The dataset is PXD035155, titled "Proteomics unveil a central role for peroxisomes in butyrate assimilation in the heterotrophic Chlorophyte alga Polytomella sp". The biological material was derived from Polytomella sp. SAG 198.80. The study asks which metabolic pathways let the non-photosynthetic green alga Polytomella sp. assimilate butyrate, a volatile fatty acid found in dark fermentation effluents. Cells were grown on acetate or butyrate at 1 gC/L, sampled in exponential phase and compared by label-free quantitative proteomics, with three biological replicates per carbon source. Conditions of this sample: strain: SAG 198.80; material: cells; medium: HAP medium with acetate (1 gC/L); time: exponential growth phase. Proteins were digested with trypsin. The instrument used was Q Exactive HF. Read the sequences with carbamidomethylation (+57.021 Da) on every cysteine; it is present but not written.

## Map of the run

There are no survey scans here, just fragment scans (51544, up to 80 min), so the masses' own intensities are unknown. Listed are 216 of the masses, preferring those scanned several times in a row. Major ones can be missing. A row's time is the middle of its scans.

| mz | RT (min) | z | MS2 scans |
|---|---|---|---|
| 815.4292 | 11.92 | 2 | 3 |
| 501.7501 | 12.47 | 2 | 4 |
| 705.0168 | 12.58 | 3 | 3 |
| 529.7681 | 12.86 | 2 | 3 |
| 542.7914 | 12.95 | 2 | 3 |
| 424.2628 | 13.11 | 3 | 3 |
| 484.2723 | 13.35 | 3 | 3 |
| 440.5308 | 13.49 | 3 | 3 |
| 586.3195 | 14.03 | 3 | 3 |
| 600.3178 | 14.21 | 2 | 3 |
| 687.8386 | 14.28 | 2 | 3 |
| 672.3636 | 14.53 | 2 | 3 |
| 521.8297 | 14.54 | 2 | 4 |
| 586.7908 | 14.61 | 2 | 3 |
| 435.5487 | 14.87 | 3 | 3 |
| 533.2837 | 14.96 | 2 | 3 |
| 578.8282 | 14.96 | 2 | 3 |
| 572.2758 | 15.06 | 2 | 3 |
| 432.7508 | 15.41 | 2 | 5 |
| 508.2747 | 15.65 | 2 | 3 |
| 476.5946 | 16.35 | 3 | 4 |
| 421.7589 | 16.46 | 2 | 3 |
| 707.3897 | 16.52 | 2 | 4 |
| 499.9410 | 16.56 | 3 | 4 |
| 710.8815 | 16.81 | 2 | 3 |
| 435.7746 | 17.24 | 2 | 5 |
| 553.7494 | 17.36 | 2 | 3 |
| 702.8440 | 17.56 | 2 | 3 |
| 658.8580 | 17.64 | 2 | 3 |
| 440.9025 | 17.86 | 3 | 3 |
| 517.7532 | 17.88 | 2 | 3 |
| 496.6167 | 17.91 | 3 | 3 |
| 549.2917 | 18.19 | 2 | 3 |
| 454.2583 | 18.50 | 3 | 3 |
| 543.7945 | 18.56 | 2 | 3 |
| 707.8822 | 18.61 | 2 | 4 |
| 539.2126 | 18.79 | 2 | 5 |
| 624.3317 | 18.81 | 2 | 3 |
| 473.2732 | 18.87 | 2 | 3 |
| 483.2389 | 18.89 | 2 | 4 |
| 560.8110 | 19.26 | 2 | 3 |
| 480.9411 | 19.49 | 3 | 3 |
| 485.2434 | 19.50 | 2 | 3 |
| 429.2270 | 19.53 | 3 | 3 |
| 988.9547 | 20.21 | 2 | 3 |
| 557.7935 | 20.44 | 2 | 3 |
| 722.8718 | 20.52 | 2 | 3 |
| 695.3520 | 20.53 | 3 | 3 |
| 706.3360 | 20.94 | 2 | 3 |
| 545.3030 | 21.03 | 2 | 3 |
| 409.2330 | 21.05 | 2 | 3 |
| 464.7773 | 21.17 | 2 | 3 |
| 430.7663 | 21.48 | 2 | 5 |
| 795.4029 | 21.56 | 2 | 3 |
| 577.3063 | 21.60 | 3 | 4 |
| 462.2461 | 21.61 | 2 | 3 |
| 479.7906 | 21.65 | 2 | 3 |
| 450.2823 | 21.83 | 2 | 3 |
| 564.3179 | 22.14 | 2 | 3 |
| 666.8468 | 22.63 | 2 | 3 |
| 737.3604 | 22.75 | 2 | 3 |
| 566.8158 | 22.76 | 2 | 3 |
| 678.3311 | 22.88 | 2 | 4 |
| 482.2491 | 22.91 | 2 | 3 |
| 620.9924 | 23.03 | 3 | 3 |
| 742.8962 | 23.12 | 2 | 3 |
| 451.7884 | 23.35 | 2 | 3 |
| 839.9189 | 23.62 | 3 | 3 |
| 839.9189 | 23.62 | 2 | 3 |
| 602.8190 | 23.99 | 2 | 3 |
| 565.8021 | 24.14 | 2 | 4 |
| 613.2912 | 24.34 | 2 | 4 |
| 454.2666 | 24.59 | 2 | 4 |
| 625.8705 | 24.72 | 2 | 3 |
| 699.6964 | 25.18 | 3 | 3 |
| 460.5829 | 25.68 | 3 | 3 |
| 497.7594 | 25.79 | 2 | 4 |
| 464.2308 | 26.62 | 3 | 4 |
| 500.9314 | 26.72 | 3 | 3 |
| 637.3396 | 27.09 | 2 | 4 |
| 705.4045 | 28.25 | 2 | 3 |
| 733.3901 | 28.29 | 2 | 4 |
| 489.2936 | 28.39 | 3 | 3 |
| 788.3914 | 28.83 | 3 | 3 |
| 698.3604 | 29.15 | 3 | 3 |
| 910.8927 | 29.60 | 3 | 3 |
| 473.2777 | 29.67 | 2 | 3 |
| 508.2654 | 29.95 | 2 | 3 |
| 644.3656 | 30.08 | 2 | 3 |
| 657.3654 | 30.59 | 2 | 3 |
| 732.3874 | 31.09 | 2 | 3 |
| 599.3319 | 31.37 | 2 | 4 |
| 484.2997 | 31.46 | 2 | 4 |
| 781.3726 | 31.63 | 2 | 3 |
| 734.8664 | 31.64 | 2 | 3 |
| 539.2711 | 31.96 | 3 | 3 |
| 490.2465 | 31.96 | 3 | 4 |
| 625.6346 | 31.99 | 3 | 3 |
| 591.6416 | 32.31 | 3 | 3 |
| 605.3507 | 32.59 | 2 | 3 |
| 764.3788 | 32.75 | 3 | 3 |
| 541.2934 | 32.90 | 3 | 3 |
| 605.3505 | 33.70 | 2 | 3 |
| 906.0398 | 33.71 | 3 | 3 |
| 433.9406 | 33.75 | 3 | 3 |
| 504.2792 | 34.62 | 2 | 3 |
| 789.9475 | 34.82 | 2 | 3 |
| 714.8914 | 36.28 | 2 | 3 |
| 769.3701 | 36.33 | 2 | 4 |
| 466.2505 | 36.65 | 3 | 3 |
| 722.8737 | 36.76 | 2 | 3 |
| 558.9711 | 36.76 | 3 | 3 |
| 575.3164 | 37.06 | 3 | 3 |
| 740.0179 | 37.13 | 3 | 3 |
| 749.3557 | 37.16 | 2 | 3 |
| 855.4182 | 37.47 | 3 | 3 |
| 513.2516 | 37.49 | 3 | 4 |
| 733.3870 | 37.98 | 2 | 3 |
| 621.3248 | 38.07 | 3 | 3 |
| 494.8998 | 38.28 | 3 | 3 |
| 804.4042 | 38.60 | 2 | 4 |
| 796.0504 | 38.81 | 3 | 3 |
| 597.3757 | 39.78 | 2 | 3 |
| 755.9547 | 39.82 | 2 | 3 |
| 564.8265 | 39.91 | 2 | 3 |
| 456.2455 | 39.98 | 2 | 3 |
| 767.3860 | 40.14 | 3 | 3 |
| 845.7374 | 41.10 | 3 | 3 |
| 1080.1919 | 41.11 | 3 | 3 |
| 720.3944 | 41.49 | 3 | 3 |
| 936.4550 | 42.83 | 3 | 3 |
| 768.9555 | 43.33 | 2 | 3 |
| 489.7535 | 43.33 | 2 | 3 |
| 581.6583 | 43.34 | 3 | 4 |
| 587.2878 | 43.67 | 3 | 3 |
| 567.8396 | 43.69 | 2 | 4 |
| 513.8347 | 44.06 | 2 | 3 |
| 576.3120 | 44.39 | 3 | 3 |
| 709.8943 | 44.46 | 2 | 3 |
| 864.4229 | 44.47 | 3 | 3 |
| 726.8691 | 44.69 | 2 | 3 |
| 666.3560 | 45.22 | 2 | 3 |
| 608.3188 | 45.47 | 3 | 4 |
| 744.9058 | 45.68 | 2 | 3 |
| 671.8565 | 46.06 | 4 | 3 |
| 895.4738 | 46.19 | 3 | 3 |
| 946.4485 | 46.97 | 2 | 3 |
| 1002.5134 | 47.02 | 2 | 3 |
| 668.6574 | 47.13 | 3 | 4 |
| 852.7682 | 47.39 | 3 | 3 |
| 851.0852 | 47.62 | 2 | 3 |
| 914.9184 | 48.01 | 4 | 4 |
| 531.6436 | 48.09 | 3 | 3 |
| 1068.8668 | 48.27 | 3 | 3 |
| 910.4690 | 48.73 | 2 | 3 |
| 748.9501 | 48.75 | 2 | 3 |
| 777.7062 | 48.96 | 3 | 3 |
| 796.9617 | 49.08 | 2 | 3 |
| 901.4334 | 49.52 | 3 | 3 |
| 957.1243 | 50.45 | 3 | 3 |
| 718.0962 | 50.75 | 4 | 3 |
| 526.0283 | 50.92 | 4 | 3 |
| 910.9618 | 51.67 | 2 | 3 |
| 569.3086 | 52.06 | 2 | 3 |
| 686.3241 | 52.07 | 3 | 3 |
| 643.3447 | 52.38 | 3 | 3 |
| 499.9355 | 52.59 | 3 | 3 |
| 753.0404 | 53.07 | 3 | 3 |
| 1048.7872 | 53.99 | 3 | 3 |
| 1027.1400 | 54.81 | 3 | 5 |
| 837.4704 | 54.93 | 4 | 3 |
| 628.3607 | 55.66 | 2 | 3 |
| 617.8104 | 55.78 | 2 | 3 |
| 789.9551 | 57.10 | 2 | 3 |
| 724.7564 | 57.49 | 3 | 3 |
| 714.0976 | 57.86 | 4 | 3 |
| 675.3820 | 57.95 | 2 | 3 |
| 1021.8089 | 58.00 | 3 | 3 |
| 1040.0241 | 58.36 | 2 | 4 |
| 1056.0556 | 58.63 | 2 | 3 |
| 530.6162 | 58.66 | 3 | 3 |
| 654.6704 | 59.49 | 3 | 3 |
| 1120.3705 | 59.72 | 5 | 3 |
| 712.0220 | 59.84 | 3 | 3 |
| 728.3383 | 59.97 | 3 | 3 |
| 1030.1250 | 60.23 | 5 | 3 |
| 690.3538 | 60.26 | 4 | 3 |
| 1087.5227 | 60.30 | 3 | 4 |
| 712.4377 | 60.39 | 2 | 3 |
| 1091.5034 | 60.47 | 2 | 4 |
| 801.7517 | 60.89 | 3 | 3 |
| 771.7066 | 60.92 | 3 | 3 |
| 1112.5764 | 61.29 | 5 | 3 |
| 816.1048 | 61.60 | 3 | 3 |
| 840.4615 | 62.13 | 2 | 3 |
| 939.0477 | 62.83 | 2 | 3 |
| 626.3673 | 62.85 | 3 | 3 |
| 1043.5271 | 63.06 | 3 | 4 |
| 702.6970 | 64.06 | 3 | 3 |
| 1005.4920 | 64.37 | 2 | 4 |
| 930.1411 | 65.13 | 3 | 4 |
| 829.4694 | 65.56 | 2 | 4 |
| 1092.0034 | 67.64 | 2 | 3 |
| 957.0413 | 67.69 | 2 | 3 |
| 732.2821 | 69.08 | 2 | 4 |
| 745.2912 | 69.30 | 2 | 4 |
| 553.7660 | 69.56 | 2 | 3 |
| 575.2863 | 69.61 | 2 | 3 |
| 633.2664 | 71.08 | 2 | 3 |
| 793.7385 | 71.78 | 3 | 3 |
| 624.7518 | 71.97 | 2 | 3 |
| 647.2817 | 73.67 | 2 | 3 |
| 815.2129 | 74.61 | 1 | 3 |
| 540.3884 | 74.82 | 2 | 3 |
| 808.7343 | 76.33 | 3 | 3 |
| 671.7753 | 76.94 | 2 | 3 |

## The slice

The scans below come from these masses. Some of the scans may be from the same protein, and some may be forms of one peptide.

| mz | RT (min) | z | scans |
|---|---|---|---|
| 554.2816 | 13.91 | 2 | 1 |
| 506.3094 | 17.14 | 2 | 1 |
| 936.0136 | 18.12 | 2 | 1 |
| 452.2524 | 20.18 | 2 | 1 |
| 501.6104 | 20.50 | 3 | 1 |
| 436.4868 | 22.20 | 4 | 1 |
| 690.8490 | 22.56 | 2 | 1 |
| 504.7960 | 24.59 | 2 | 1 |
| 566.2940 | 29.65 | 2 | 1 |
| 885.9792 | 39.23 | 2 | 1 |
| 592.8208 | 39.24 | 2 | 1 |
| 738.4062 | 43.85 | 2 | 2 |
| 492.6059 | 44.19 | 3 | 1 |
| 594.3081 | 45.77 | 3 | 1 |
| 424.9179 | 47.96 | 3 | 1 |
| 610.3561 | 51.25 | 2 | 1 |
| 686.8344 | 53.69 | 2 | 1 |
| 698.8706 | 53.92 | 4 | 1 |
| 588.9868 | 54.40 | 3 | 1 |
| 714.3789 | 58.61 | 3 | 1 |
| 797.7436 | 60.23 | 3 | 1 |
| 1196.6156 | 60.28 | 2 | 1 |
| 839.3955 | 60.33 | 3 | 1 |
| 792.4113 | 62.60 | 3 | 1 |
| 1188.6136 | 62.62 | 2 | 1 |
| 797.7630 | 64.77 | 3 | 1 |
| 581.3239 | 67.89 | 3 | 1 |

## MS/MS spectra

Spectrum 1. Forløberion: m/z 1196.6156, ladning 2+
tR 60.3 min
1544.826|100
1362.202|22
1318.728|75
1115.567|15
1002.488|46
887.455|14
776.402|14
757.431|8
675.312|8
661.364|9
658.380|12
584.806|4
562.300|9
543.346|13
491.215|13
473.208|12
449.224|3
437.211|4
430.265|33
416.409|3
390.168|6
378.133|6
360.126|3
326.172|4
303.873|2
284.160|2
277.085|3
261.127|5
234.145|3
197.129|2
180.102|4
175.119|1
Labelled peaks:
234.145,y2
430.265,y4
543.346,y5
658.380,y6
757.431,y7
1318.728,y12
1544.826,y14
261.127,b2
390.168,b3
491.215,b4
197.129,b2-CH4SO
326.172,b3-CH4SO
473.208,b4-H2O
277.085,int(M(ox)E)
284.160,int(PVS)
378.133,int(M(ox)ET)
562.300,int(PFGFI)
661.364,int(PFGFIV)
675.312,int(PEPFGF)
Candidate sequences:
* IM(ox)ETLENPEPFGFIVDLPVSK picked at isotope +1: 0.98
Protein: Uncharacterized protein (PPAR00522_LOCUS8860, A0A7S0YEV9, Polytomella parva)

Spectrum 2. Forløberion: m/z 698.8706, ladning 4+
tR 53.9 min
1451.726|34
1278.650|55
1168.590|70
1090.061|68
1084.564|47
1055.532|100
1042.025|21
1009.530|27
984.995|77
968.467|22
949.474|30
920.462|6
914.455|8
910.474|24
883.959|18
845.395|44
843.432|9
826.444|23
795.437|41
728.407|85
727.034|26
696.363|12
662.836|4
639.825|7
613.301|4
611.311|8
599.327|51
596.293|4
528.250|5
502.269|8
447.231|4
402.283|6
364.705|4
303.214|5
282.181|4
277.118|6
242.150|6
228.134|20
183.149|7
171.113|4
Labelled peaks:
402.283,y3
728.407,y6
364.705,y6++
843.432,y7
914.455,y8
1084.564,y10
611.311,y11++
1278.650,y12
639.825,y12++
696.363,y13++
502.269,y14+++
826.444,y15++
883.959,y16++
949.474,y17++
984.995,y18++
1090.061,y20++
727.034,y20+++
171.113,b2
242.150,b3
1009.530,y9-H2O
596.293,b7-NH3
282.181,int(PLA)
Candidate sequences:
* GLAASNVPLAMDFLIGHGLADPNDKVR picked at isotope +1: 0.90
* GLAASN(deam)VPLAMDFLIGHGLADPNDKVR: 0.05
Protein: TOG domain-containing protein (PPAR00522_LOCUS4148, A0A7S0US41, Polytomella parva)

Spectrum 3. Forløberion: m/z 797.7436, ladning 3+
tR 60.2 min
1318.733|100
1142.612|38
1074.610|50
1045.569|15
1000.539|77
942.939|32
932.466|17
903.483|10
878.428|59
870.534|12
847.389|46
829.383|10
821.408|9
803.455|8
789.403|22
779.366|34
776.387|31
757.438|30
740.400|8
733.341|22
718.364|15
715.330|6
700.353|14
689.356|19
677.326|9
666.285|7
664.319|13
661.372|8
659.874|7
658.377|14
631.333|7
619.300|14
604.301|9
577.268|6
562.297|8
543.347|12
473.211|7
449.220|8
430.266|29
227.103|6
Labelled peaks:
430.266,y4
543.347,y5
658.377,y6
757.438,y7
870.534,y8
1074.610,y10
1318.733,y12
659.874,y12++
604.301,b5
733.341,b6
847.389,b7
473.211,b4-H2O
715.330,b6-H2O
829.383,b7-H2O
227.103,int(PE)
449.220,int(PFGF)
661.372,int(PFGFIV)
Candidate sequences:
* IM(ox)ETLENPEPFGFIVDLPVSK: 0.99
Protein: Uncharacterized protein (PPAR00522_LOCUS8860, A0A7S0YEV9, Polytomella parva)

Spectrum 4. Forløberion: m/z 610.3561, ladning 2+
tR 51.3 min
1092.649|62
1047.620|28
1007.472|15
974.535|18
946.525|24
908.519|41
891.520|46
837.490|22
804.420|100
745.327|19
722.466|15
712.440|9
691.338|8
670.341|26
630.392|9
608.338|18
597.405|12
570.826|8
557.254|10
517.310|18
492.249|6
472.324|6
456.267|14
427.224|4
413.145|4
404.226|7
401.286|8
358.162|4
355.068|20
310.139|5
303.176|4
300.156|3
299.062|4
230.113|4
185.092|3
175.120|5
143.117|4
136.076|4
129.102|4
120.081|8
Labelled peaks:
175.120,y1
401.286,y3
891.520,y7
1047.620,y9
230.113,b3
492.249,b5
136.076,immonium Y
Candidate sequences:
* TAGVYVLDLLR: 0.99
Protein: Uncharacterized protein (PPAR00522_LOCUS19278, A0A7S0YQ88, Polytomella parva)

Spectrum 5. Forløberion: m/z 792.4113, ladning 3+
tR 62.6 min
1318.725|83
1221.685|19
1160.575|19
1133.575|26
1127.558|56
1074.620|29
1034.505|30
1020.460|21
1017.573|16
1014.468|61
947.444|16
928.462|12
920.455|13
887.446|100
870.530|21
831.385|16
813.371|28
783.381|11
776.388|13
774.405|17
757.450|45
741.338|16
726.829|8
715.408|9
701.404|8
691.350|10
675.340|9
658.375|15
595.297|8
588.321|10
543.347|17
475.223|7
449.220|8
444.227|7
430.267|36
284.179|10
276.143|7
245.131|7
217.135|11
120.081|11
Against scan 3, this peptide measures about 16.00 Da lighter. The peaks in common include scan 3's y4, y5, y6, y7, y8, y10 and y12. Moved by the same mass: scan 3's b7 to 831.385.
Labelled peaks:
430.267,y4
543.347,y5
658.375,y6
757.450,y7
870.530,y8
1074.620,y10
1221.685,y11
1318.725,y12
245.131,b2
475.223,b4
831.385,b7
928.462,b8
813.371,b7-H2O
217.135,a2
449.220,int(PFGF)
120.081,immonium F
Candidate sequences:
* IMETLENPEPFGFIVDLPVSK: 0.99
Protein: Uncharacterized protein (PPAR00522_LOCUS8860, A0A7S0YEV9, Polytomella parva)

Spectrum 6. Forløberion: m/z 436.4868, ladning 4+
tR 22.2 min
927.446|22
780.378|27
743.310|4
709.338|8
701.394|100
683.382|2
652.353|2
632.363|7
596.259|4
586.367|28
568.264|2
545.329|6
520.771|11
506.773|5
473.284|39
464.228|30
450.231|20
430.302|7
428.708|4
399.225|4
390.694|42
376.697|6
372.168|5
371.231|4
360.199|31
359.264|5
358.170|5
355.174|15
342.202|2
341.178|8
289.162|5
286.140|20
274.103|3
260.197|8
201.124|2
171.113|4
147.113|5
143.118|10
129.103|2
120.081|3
Labelled peaks:
147.113,y1
260.197,y2
359.264,y3
430.302,y4
545.329,y5
632.363,y6
709.338,b6
355.174,b6++
780.378,b7
390.694,b7++
927.446,b8
464.228,b8++
520.771,b9++
129.103,y1-H2O
274.103,int(ASD)
286.140,int(DAV)
372.168,int(YHA)
399.225,int(DAVI)
120.081,immonium F
Candidate sequences:
* LAHSYHAFLASDAVIK: 0.99
Protein: Ribosomal protein (PPAR00522_LOCUS2490, A0A7S0ULK5, Polytomella parva)

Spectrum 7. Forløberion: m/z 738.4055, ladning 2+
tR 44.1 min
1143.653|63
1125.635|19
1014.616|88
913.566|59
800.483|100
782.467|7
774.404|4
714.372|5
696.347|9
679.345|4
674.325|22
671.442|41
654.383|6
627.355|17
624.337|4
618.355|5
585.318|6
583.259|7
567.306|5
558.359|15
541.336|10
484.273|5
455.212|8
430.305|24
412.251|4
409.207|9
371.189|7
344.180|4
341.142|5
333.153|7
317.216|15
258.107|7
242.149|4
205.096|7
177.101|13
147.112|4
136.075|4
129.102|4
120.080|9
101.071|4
Labelled peaks:
147.112,y1
317.216,y3
430.305,y4
558.359,y5
671.442,y6
800.483,y7
913.566,y8
1014.616,y9
1143.653,y10
205.096,b2
333.153,b3
129.102,y1-H2O
541.336,y5-NH3
782.467,y7-H2O
1125.635,y10-H2O
627.355,y11-H2O++
177.101,a2
242.149,int(LQ)
258.107,int(QE)
344.180,int(ETI)
371.189,int(ELQ)
412.251,int(LQIG)
484.273,int(IELQ)
101.071,immonium Q
120.080,immonium F
Candidate sequences:
* GFQETIELQIGLK: 0.99
Protein: Ribosomal protein (PPAR00522_LOCUS2490, A0A7S0ULK5, Polytomella parva)

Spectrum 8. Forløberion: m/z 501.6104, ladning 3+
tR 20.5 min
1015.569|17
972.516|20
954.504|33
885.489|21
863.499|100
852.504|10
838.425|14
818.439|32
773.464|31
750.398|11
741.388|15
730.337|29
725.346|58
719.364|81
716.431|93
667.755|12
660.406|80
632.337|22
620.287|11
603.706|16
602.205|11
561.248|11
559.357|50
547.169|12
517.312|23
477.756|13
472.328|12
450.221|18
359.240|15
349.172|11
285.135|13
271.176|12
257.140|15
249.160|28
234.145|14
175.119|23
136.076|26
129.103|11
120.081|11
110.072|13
Labelled peaks:
175.119,y1
359.240,y3
472.328,y4
559.357,y5
660.406,y6
730.337,b7
271.176,y2-NH3
Candidate sequences:
* ASGKEQELTSLALR: 0.90
Protein: Ribosomal RNA-processing protein 12-like conserved domain-containing protein (PPAR00522_LOCUS19090, A0A7S0VI80, Polytomella parva)

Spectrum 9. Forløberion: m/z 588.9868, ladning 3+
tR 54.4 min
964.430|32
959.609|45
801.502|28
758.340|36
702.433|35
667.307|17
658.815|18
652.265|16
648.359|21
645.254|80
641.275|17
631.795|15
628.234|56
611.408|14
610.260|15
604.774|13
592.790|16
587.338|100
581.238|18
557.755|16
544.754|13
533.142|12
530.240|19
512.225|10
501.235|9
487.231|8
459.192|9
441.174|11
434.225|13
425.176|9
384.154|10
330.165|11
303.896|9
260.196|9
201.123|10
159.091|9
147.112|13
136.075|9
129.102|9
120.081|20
Labelled peaks:
147.112,y1
260.196,y2
702.433,y6
801.502,y7
581.238,b6
652.265,b7
964.430,b10
129.102,y1-H2O
Candidate sequences:
* AN(deam)GAEHALAQVSELLLK: 0.85
* anything else: 0.15
Protein: Ribosomal RNA-processing protein 12-like conserved domain-containing protein (PPAR00522_LOCUS19090, A0A7S0VI80, Polytomella parva)

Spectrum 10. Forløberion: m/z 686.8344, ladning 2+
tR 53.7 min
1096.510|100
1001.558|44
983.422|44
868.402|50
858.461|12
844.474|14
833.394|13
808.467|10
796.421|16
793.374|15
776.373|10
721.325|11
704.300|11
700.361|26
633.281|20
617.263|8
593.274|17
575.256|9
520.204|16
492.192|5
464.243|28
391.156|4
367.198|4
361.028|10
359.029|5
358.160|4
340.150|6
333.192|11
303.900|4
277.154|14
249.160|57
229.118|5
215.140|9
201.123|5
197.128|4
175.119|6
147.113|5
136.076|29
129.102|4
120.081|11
Labelled peaks:
147.113,y1
333.192,y2
593.274,y4
721.325,y5
868.402,y6
983.422,y7
1096.510,y8
277.154,b2
129.102,y1-H2O
704.300,y5-NH3
249.160,a2
201.123,int(LD-CO)
229.118,int(LD)
520.204,int(DFQE)
120.081,immonium F
136.076,immonium Y
Candidate sequences:
* YILDFQEMWK: 0.99
Protein: Ribosomal RNA-processing protein 12-like conserved domain-containing protein (PPAR00522_LOCUS19090, A0A7S0VI80, Polytomella parva)

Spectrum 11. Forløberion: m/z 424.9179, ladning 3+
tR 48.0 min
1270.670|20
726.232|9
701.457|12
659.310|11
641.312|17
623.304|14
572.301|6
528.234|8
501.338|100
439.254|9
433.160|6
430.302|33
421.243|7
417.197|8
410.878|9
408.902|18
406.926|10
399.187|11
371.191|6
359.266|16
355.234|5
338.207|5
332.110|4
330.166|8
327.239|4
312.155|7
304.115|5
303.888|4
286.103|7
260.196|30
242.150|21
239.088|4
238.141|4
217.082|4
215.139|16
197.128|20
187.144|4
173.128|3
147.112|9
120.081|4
Labelled peaks:
147.112,y1
260.196,y2
359.266,y3
430.302,y4
501.338,y5
701.457,y7
338.207,b3-H2O
439.254,b4-H2O
641.312,b6-H2O
215.139,a2
217.082,int(TD)
242.150,int(AAV)
286.103,int(TDS-H2O)
304.115,int(TDS)
312.155,int(LTD-H2O)
330.166,int(LTD)
355.234,int(IAAV)
417.197,int(LTDS)
Candidate sequences:
* EILTDSIAAVLK: 0.99
Protein: Ribosomal protein (PPAR00522_LOCUS2490, A0A7S0ULK5, Polytomella parva)

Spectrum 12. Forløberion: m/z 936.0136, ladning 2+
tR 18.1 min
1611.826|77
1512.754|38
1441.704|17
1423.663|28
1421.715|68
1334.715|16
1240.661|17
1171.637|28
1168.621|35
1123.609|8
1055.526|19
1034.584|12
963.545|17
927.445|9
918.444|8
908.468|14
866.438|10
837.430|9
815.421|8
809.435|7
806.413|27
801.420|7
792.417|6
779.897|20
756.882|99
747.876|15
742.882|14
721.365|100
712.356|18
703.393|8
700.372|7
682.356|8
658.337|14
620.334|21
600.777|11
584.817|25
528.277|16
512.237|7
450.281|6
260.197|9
Relative to scan 6, this peptide measures about 128.09 Da heavier. The peaks in common include that scan's y2. Shifted by that mass, divided by the ion's charge: that scan's b6 to 837.430 (b7 here), b7 to 908.468 (b8 here), b8 to 1055.526 (b9 here), b8++ to 528.277 (b9++ here), b9++ to 584.817 (b10++ here).
Labelled peaks:
260.197,y2
703.393,y7
963.545,y9
1034.584,y10
1171.637,y11
1334.715,y12
1421.715,y13
779.897,y14++
815.421,y15++
450.281,b4
700.372,b6
837.430,b7
908.468,b8
1055.526,b9
528.277,b9++
1168.621,b10
584.817,b10++
620.334,b11++
1441.704,b13
721.365,b13++
1512.754,b14
756.882,b14++
1611.826,b15
806.413,b15++
682.356,b6-H2O
712.356,b13-H2O++
747.876,b14-H2O++
809.435,a7
Candidate sequences:
* KLAHSYHAFLASDAVIK: 0.99
Protein: Ribosomal protein (PPAR00522_LOCUS2490, A0A7S0ULK5, Polytomella parva)

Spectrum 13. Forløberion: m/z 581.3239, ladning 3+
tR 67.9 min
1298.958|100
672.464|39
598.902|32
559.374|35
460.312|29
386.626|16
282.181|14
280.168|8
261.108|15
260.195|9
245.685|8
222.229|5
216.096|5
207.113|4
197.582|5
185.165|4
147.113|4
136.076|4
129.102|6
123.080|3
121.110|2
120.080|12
Labelled peaks:
147.113,y1
260.195,y2
460.312,y4
559.374,y5
672.464,y6
216.096,b2
129.102,y1-H2O
120.080,immonium F
136.076,immonium Y
Candidate sequences:
* TNIM(ox)YAVNFLVSLLK: 0.90
Protein: Ribosomal protein (PPAR00522_LOCUS2490, A0A7S0ULK5, Polytomella parva)

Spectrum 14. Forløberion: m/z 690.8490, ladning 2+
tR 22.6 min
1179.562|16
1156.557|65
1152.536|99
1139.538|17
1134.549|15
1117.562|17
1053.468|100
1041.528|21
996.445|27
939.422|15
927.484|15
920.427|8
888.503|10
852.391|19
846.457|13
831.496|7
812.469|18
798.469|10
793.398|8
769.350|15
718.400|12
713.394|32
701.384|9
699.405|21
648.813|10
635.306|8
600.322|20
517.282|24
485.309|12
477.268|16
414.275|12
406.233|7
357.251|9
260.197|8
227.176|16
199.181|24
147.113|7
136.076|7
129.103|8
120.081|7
Labelled peaks:
147.113,y1
406.233,y4
477.268,y5
718.400,y7
831.496,y8
888.503,y9
129.103,y1-H2O
701.384,y7-NH3
120.081,immonium F
Candidate sequences:
* FDDNGLQIATGTK picked at isotope +1: 0.80
* FDDN(deam)GLQIATGTK: 0.05
Protein: NUC153 domain-containing protein (PPAR00522_LOCUS14246, A0A7S0V3K7, Polytomella parva)

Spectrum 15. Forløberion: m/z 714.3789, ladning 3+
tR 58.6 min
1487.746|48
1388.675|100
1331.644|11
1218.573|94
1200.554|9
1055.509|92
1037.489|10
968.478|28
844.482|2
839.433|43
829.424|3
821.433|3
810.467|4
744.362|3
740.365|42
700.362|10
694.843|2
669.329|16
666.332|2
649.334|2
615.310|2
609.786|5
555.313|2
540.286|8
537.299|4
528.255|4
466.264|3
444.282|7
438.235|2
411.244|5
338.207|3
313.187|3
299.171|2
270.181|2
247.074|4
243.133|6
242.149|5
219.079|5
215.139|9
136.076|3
Labelled peaks:
411.244,y3
540.286,y4
669.329,y5
740.365,y6
839.433,y7
968.478,y8
1055.509,y9
528.255,y9++
1218.573,y10
609.786,y10++
1331.644,y11
666.332,y11++
1388.675,y12
694.843,y12++
1487.746,y13
829.424,y15++
243.133,b2
555.313,b5
810.467,b8
821.433,y7-H2O
1037.489,y9-H2O
1200.554,y10-H2O
338.207,b3-H2O
466.264,b4-H2O
537.299,b5-H2O
215.139,a2
242.149,int(LQ)
270.181,int(AVV)
299.171,int(QAV)
313.187,int(LQA)
136.076,immonium Y
Candidate sequences:
* EILQAVVGLYSEVAEEHVR: 0.99
Protein: TOG domain-containing protein (PPAR00522_LOCUS4148, A0A7S0US41, Polytomella parva)

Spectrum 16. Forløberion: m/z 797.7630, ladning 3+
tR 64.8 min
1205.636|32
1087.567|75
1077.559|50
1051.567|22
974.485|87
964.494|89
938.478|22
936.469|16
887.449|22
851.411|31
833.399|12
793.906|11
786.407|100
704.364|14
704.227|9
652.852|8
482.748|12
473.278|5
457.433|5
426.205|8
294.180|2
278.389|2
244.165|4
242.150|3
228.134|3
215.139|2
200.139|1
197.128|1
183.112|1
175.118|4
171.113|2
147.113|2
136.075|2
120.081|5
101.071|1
Labelled peaks:
175.118,y1
473.278,y4
786.407,y7
887.449,y8
974.485,y9
1087.567,y10
704.364,b6
851.411,b7
426.205,b7++
964.494,b8
482.748,b8++
1077.559,b9
1205.636,b10
652.852,b11++
833.399,b7-H2O
171.113,int(AV)
200.139,int(QV-CO)
228.134,int(QV)
242.150,int(LQ)
101.071,immonium Q
120.081,immonium F
Candidate sequences:
* RASIFEM(ox)LLQVLSTPSEAVQR: 0.99
Protein: TOG domain-containing protein (PPAR00522_LOCUS4148, A0A7S0US41, Polytomella parva)

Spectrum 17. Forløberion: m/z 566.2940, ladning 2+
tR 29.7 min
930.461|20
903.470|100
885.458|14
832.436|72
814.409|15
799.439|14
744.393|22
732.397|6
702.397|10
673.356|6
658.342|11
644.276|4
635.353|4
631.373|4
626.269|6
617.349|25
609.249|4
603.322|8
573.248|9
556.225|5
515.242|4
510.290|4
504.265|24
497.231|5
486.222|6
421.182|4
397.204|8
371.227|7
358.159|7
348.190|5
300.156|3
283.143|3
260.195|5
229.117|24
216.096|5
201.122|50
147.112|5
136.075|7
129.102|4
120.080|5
Labelled peaks:
147.112,y1
260.195,y2
504.265,y4
617.349,y5
832.436,y7
903.470,y8
229.117,b2
300.156,b3
515.242,b5
129.102,y1-H2O
371.227,y3-H2O
885.458,y8-H2O
497.231,b5-H2O
201.122,a2
216.096,int(SQ)
358.159,int(IDE)
Candidate sequences:
* DLASQIDEIK: 0.99
Protein: Ribosomal protein (PPAR00522_LOCUS2490, A0A7S0ULK5, Polytomella parva)

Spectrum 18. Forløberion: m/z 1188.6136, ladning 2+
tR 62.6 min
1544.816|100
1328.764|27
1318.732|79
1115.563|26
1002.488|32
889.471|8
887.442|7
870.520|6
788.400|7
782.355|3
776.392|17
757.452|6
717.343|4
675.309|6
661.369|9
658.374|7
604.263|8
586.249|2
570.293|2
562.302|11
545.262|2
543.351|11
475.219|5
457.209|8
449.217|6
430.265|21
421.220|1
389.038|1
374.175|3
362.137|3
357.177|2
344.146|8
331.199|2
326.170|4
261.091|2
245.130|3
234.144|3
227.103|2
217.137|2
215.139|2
Labelled peaks:
234.144,y2
430.265,y4
543.351,y5
658.374,y6
757.452,y7
870.520,y8
1318.732,y12
1544.816,y14
245.130,b2
374.175,b3
475.219,b4
717.343,b6
457.209,b4-H2O
570.293,b5-H2O
217.137,a2
215.139,int(TL)
227.103,int(PE)
261.091,int(ME)
326.170,int(DLP)
357.177,int(LEN)
362.137,int(MET)
449.217,int(PFGF)
562.302,int(PFGFI)
661.369,int(PFGFIV)
675.309,int(PEPFGF)
Candidate sequences:
* IMETLENPEPFGFIVDLPVSK picked at isotope +1: 0.90
* IMETLEN(deam)PEPFGFIVDLPVSK: 0.10
Protein: Uncharacterized protein (PPAR00522_LOCUS8860, A0A7S0YEV9, Polytomella parva)

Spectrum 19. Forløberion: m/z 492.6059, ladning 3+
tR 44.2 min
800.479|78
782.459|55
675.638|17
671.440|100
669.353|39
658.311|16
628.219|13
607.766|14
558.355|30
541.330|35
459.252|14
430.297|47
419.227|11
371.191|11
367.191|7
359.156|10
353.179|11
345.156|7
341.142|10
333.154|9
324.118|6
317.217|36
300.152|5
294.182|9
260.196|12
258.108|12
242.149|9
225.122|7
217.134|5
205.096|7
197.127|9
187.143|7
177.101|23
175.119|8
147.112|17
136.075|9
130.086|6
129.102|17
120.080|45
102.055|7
The same neutral mass as scan 7, at another charge and at about the same time. Shared peaks include that scan's b2, b3, y1, y3, y4, y5, y6 and y7.
Labelled peaks:
147.112,y1
260.196,y2
317.217,y3
430.297,y4
558.355,y5
671.440,y6
800.479,y7
205.096,b2
333.154,b3
129.102,y1-H2O
130.086,y1-NH3
541.330,y5-NH3
658.311,b6-H2O
177.101,a2
242.149,int(LQ)
258.108,int(QE)
341.142,int(QET-H2O)
353.179,int(ELQ-H2O)
359.156,int(QET)
371.191,int(ELQ)
102.055,immonium E
120.080,immonium F
Candidate sequences:
* GFQETIELQIGLK: 0.99
Protein: Ribosomal protein (PPAR00522_LOCUS2490, A0A7S0ULK5, Polytomella parva)

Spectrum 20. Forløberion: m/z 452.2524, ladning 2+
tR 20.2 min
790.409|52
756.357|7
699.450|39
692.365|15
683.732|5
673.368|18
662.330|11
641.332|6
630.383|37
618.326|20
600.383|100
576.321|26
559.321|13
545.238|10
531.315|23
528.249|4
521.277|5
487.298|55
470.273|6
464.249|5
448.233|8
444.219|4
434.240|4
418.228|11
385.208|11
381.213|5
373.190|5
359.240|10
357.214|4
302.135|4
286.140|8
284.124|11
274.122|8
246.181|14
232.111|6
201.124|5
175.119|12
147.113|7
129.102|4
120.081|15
Labelled peaks:
147.113,y1
246.181,y2
418.228,y4
531.315,y5
630.383,y6
790.409,y7
274.122,b2
373.190,b3
129.102,y1-H2O
286.140,int(LGD)
385.208,int(VLGD)
Candidate sequences:
* ICVLGDVK: 0.99
Protein: Ribosomal protein (PPAR00522_LOCUS2490, A0A7S0ULK5, Polytomella parva)

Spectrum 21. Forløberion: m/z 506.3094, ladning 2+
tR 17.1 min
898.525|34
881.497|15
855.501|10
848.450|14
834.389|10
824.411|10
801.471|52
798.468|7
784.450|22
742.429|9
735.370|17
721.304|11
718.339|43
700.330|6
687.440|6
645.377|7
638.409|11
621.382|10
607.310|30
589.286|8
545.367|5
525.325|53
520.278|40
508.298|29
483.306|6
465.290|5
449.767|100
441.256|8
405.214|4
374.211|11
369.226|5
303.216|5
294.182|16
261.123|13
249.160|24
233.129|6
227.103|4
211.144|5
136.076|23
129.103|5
Labelled peaks:
525.325,y4
638.409,y5
801.471,y6
898.525,y7
449.767,y7++
211.144,b2
374.211,b3
508.298,y4-NH3
621.382,y5-NH3
784.450,y6-NH3
881.497,y7-NH3
441.256,y7-NH3++
233.129,int(PY-CO)
261.123,int(PY)
136.076,immonium Y
Candidate sequences:
* LPYIPRPR: 0.99
Protein: Ribosomal protein (PPAR00522_LOCUS2490, A0A7S0ULK5, Polytomella parva)
Looks chimeric with: YLQSPEFK/2 at m/z 506.26, with y2 294.182, b3 405.214, y4 520.278, y5 607.310, b6 718.339, y6 735.370, y7 848.450

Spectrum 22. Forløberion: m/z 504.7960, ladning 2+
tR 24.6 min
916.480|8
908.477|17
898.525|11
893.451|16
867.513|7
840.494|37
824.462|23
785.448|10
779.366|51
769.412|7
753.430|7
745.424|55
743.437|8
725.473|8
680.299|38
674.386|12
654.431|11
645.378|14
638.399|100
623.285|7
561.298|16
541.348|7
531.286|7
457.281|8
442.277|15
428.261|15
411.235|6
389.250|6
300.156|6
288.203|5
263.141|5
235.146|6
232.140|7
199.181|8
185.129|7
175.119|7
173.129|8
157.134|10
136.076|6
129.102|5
Labelled peaks:
175.119,y1
428.261,y4
541.348,y5
638.399,y6
753.430,y7
824.462,y8
185.129,b2
411.235,y4-NH3
157.134,a2
300.156,int(LAD)
Candidate sequences:
* ALADPLPGVR: 0.99
Protein: TOG domain-containing protein (PPAR00522_LOCUS4148, A0A7S0US41, Polytomella parva)

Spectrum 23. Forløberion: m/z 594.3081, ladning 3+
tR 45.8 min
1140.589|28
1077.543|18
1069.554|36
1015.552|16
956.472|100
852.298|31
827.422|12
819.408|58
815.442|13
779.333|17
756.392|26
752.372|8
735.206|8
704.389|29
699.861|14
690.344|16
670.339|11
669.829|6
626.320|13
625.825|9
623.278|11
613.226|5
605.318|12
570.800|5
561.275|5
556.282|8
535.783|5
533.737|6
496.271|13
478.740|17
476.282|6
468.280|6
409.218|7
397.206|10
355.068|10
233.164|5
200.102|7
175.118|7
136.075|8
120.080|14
Labelled peaks:
175.118,y1
476.282,y4
605.318,y5
704.389,y6
819.408,y7
956.472,y8
478.740,y8++
1069.554,y9
1140.589,y10
570.800,y10++
200.102,b3
625.825,y11-H2O++
626.320,y11-NH3++
690.344,y12-H2O++
Candidate sequences:
* GAAALEQALHDVETVTR: 0.99
Protein: C1q domain-containing protein (PPAR00522_LOCUS432, A0A7S0Y9C0, Polytomella parva)

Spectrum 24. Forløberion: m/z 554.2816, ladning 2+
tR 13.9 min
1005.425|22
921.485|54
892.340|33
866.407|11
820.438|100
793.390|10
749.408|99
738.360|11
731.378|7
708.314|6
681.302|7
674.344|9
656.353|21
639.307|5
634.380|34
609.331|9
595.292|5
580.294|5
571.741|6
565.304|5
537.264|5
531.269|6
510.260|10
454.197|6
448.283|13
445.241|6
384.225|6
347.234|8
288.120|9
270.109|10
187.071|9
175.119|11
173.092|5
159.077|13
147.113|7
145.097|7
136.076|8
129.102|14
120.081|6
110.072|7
Labelled peaks:
147.113,y1
347.234,y3
448.283,y4
634.380,y6
749.408,y7
820.438,y8
921.485,y9
187.071,b2
288.120,b3
129.102,y1-H2O
270.109,b3-H2O
159.077,a2
145.097,int(AT-CO)
173.092,int(AT)
Candidate sequences:
* DATADSVTSLK: 0.99
Protein: Calcineurin-like phosphoesterase domain-containing protein (PPAR00522_LOCUS10977, A0A7S0YK49, Polytomella parva)

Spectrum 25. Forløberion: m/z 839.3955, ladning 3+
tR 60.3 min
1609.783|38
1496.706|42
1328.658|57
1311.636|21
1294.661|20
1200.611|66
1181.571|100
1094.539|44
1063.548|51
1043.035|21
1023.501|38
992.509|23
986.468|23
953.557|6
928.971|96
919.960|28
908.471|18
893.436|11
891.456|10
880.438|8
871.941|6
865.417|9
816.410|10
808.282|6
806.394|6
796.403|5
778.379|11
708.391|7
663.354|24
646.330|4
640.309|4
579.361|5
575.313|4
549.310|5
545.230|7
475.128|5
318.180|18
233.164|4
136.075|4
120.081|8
Labelled peaks:
579.361,y4
708.391,y5
908.471,y7
1023.501,y8
1094.539,y9
1181.571,y10
1294.661,y11
1496.706,y13
1609.783,y14
808.282,b7
891.456,y7-NH3
796.403,y14-H2O++
475.128,int(DDED)
136.075,immonium Y
Candidate sequences:
* YGIDDEDVLDSLSADAEEYLKR: 0.90
Protein: PRP1 splicing factor N-terminal domain-containing protein (PPAR00522_LOCUS13048, A0A7S0YI54, Polytomella parva)

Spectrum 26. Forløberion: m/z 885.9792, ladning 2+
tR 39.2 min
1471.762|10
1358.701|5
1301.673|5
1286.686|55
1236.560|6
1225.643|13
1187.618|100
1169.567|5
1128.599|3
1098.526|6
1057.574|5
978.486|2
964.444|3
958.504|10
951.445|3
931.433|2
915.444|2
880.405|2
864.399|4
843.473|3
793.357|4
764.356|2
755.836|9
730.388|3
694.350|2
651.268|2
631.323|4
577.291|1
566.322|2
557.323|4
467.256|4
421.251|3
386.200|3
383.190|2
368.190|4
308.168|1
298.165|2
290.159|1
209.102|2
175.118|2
Labelled peaks:
175.118,y1
577.291,y5
793.357,y7
864.399,y8
1187.618,y11
1286.686,y12
386.200,b4
368.190,b4-H2O
467.256,b5-H2O
566.322,b6-H2O
Candidate sequences:
* AVNTVVPLLASESESVR: 0.90
Protein: Ribosomal RNA-processing protein 12-like conserved domain-containing protein (PPAR00522_LOCUS19090, A0A7S0VI80, Polytomella parva)

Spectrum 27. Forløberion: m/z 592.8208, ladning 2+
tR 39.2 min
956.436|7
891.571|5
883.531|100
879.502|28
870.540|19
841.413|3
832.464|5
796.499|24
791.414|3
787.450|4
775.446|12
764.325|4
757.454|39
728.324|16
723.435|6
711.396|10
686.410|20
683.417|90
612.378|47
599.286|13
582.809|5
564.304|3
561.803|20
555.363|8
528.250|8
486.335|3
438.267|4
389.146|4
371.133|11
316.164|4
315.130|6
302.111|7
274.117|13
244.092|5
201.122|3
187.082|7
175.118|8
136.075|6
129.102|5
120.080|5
Labelled peaks:
175.118,y1
555.363,y5
612.378,y6
683.417,y7
796.499,y8
883.531,y9
302.111,b2
389.146,b3
371.133,b3-H2O
274.117,a2
201.122,int(SI)
Candidate sequences:
* DWSIAGPVLAR: 0.99
Protein: Ribosomal RNA-processing protein 12-like conserved domain-containing protein (PPAR00522_LOCUS19090, A0A7S0VI80, Polytomella parva)

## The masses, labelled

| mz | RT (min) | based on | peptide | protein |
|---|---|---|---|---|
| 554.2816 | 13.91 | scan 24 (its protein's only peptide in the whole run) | DATADSVTSLK | Calcineurin-like phosphoesterase domain-containing protein (A0A7S0YK49) (rests on one peptide) |
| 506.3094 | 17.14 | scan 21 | LPYIPRPR | Ribosomal protein (A0A7S0ULK5) |
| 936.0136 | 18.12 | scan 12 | KLAHSYHAFLASDAVIK | Ribosomal protein (A0A7S0ULK5) |
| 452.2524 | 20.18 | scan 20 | ICVLGDVK | Ribosomal protein (A0A7S0ULK5) |
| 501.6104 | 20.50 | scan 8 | ASGKEQELTSLALR | Ribosomal RNA-processing protein 12-like conserved domain-containing protein (A0A7S0VI80) |
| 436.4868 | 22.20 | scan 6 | LAHSYHAFLASDAVIK | Ribosomal protein (A0A7S0ULK5) |
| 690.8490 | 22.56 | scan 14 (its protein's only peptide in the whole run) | FDDNGLQIATGTK picked at isotope +1 (uncertain) | NUC153 domain-containing protein (A0A7S0V3K7) (rests on one peptide) |
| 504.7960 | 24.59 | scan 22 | ALADPLPGVR | TOG domain-containing protein (A0A7S0US41) |
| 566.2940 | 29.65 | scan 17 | DLASQIDEIK | Ribosomal protein (A0A7S0ULK5) |
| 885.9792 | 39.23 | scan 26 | AVNTVVPLLASESESVR | Ribosomal RNA-processing protein 12-like conserved domain-containing protein (A0A7S0VI80) |
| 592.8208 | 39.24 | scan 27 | DWSIAGPVLAR | Ribosomal RNA-processing protein 12-like conserved domain-containing protein (A0A7S0VI80) |
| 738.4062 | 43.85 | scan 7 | GFQETIELQIGLK | Ribosomal protein (A0A7S0ULK5) |
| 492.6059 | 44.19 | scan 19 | GFQETIELQIGLK | Ribosomal protein (A0A7S0ULK5) |
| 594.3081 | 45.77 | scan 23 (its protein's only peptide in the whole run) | GAAALEQALHDVETVTR | C1q domain-containing protein (A0A7S0Y9C0) (rests on one peptide) |
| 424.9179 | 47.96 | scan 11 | EILTDSIAAVLK | Ribosomal protein (A0A7S0ULK5) |
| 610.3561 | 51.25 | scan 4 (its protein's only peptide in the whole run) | TAGVYVLDLLR | Uncharacterized protein (A0A7S0YQ88) (rests on one peptide) |
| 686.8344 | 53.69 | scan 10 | YILDFQEMWK | Ribosomal RNA-processing protein 12-like conserved domain-containing protein (A0A7S0VI80) |
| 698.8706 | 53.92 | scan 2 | GLAASNVPLAMDFLIGHGLADPNDKVR picked at isotope +1 | TOG domain-containing protein (A0A7S0US41) |
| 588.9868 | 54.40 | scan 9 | AN(deam)GAEHALAQVSELLLK | Ribosomal RNA-processing protein 12-like conserved domain-containing protein (A0A7S0VI80) |
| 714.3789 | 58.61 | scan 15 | EILQAVVGLYSEVAEEHVR | TOG domain-containing protein (A0A7S0US41) |
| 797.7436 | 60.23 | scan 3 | IM(ox)ETLENPEPFGFIVDLPVSK | Uncharacterized protein (A0A7S0YEV9) |
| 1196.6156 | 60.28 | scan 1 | IM(ox)ETLENPEPFGFIVDLPVSK picked at isotope +1 | Uncharacterized protein (A0A7S0YEV9) |
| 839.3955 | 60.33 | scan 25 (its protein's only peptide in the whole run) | YGIDDEDVLDSLSADAEEYLKR | PRP1 splicing factor N-terminal domain-containing protein (A0A7S0YI54) (rests on one peptide) |
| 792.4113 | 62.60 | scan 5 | IMETLENPEPFGFIVDLPVSK | Uncharacterized protein (A0A7S0YEV9) |
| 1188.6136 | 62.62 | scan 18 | IMETLENPEPFGFIVDLPVSK picked at isotope +1 | Uncharacterized protein (A0A7S0YEV9) |
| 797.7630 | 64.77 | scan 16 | RASIFEM(ox)LLQVLSTPSEAVQR | TOG domain-containing protein (A0A7S0US41) |
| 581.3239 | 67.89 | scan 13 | TNIM(ox)YAVNFLVSLLK | Ribosomal protein (A0A7S0ULK5) |

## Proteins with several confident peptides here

- Scans 2, 15, 16 and 22: 4 peptides of TOG domain-containing protein (PPAR00522_LOCUS4148, A0A7S0US41, Polytomella parva). These scans cover residues 13-31, 44-70, 220-240 and 555-564 of its 629 residues.
- Scans 6, 7, 11, 12, 13, 17, 19, 20 and 21: 8 peptides of Ribosomal protein (PPAR00522_LOCUS2490, A0A7S0ULK5, Polytomella parva). These scans cover residues 7-18, 26-38, 54-61, 64-71, 101-117, 140-149 and 178-192 of its 214 residues.
- Scans 8, 9, 10, 26 and 27: 5 peptides of Ribosomal RNA-processing protein 12-like conserved domain-containing protein (PPAR00522_LOCUS19090, A0A7S0VI80, Polytomella parva). These scans cover residues 51-67, 172-195 and 208-235 of its 541 residues.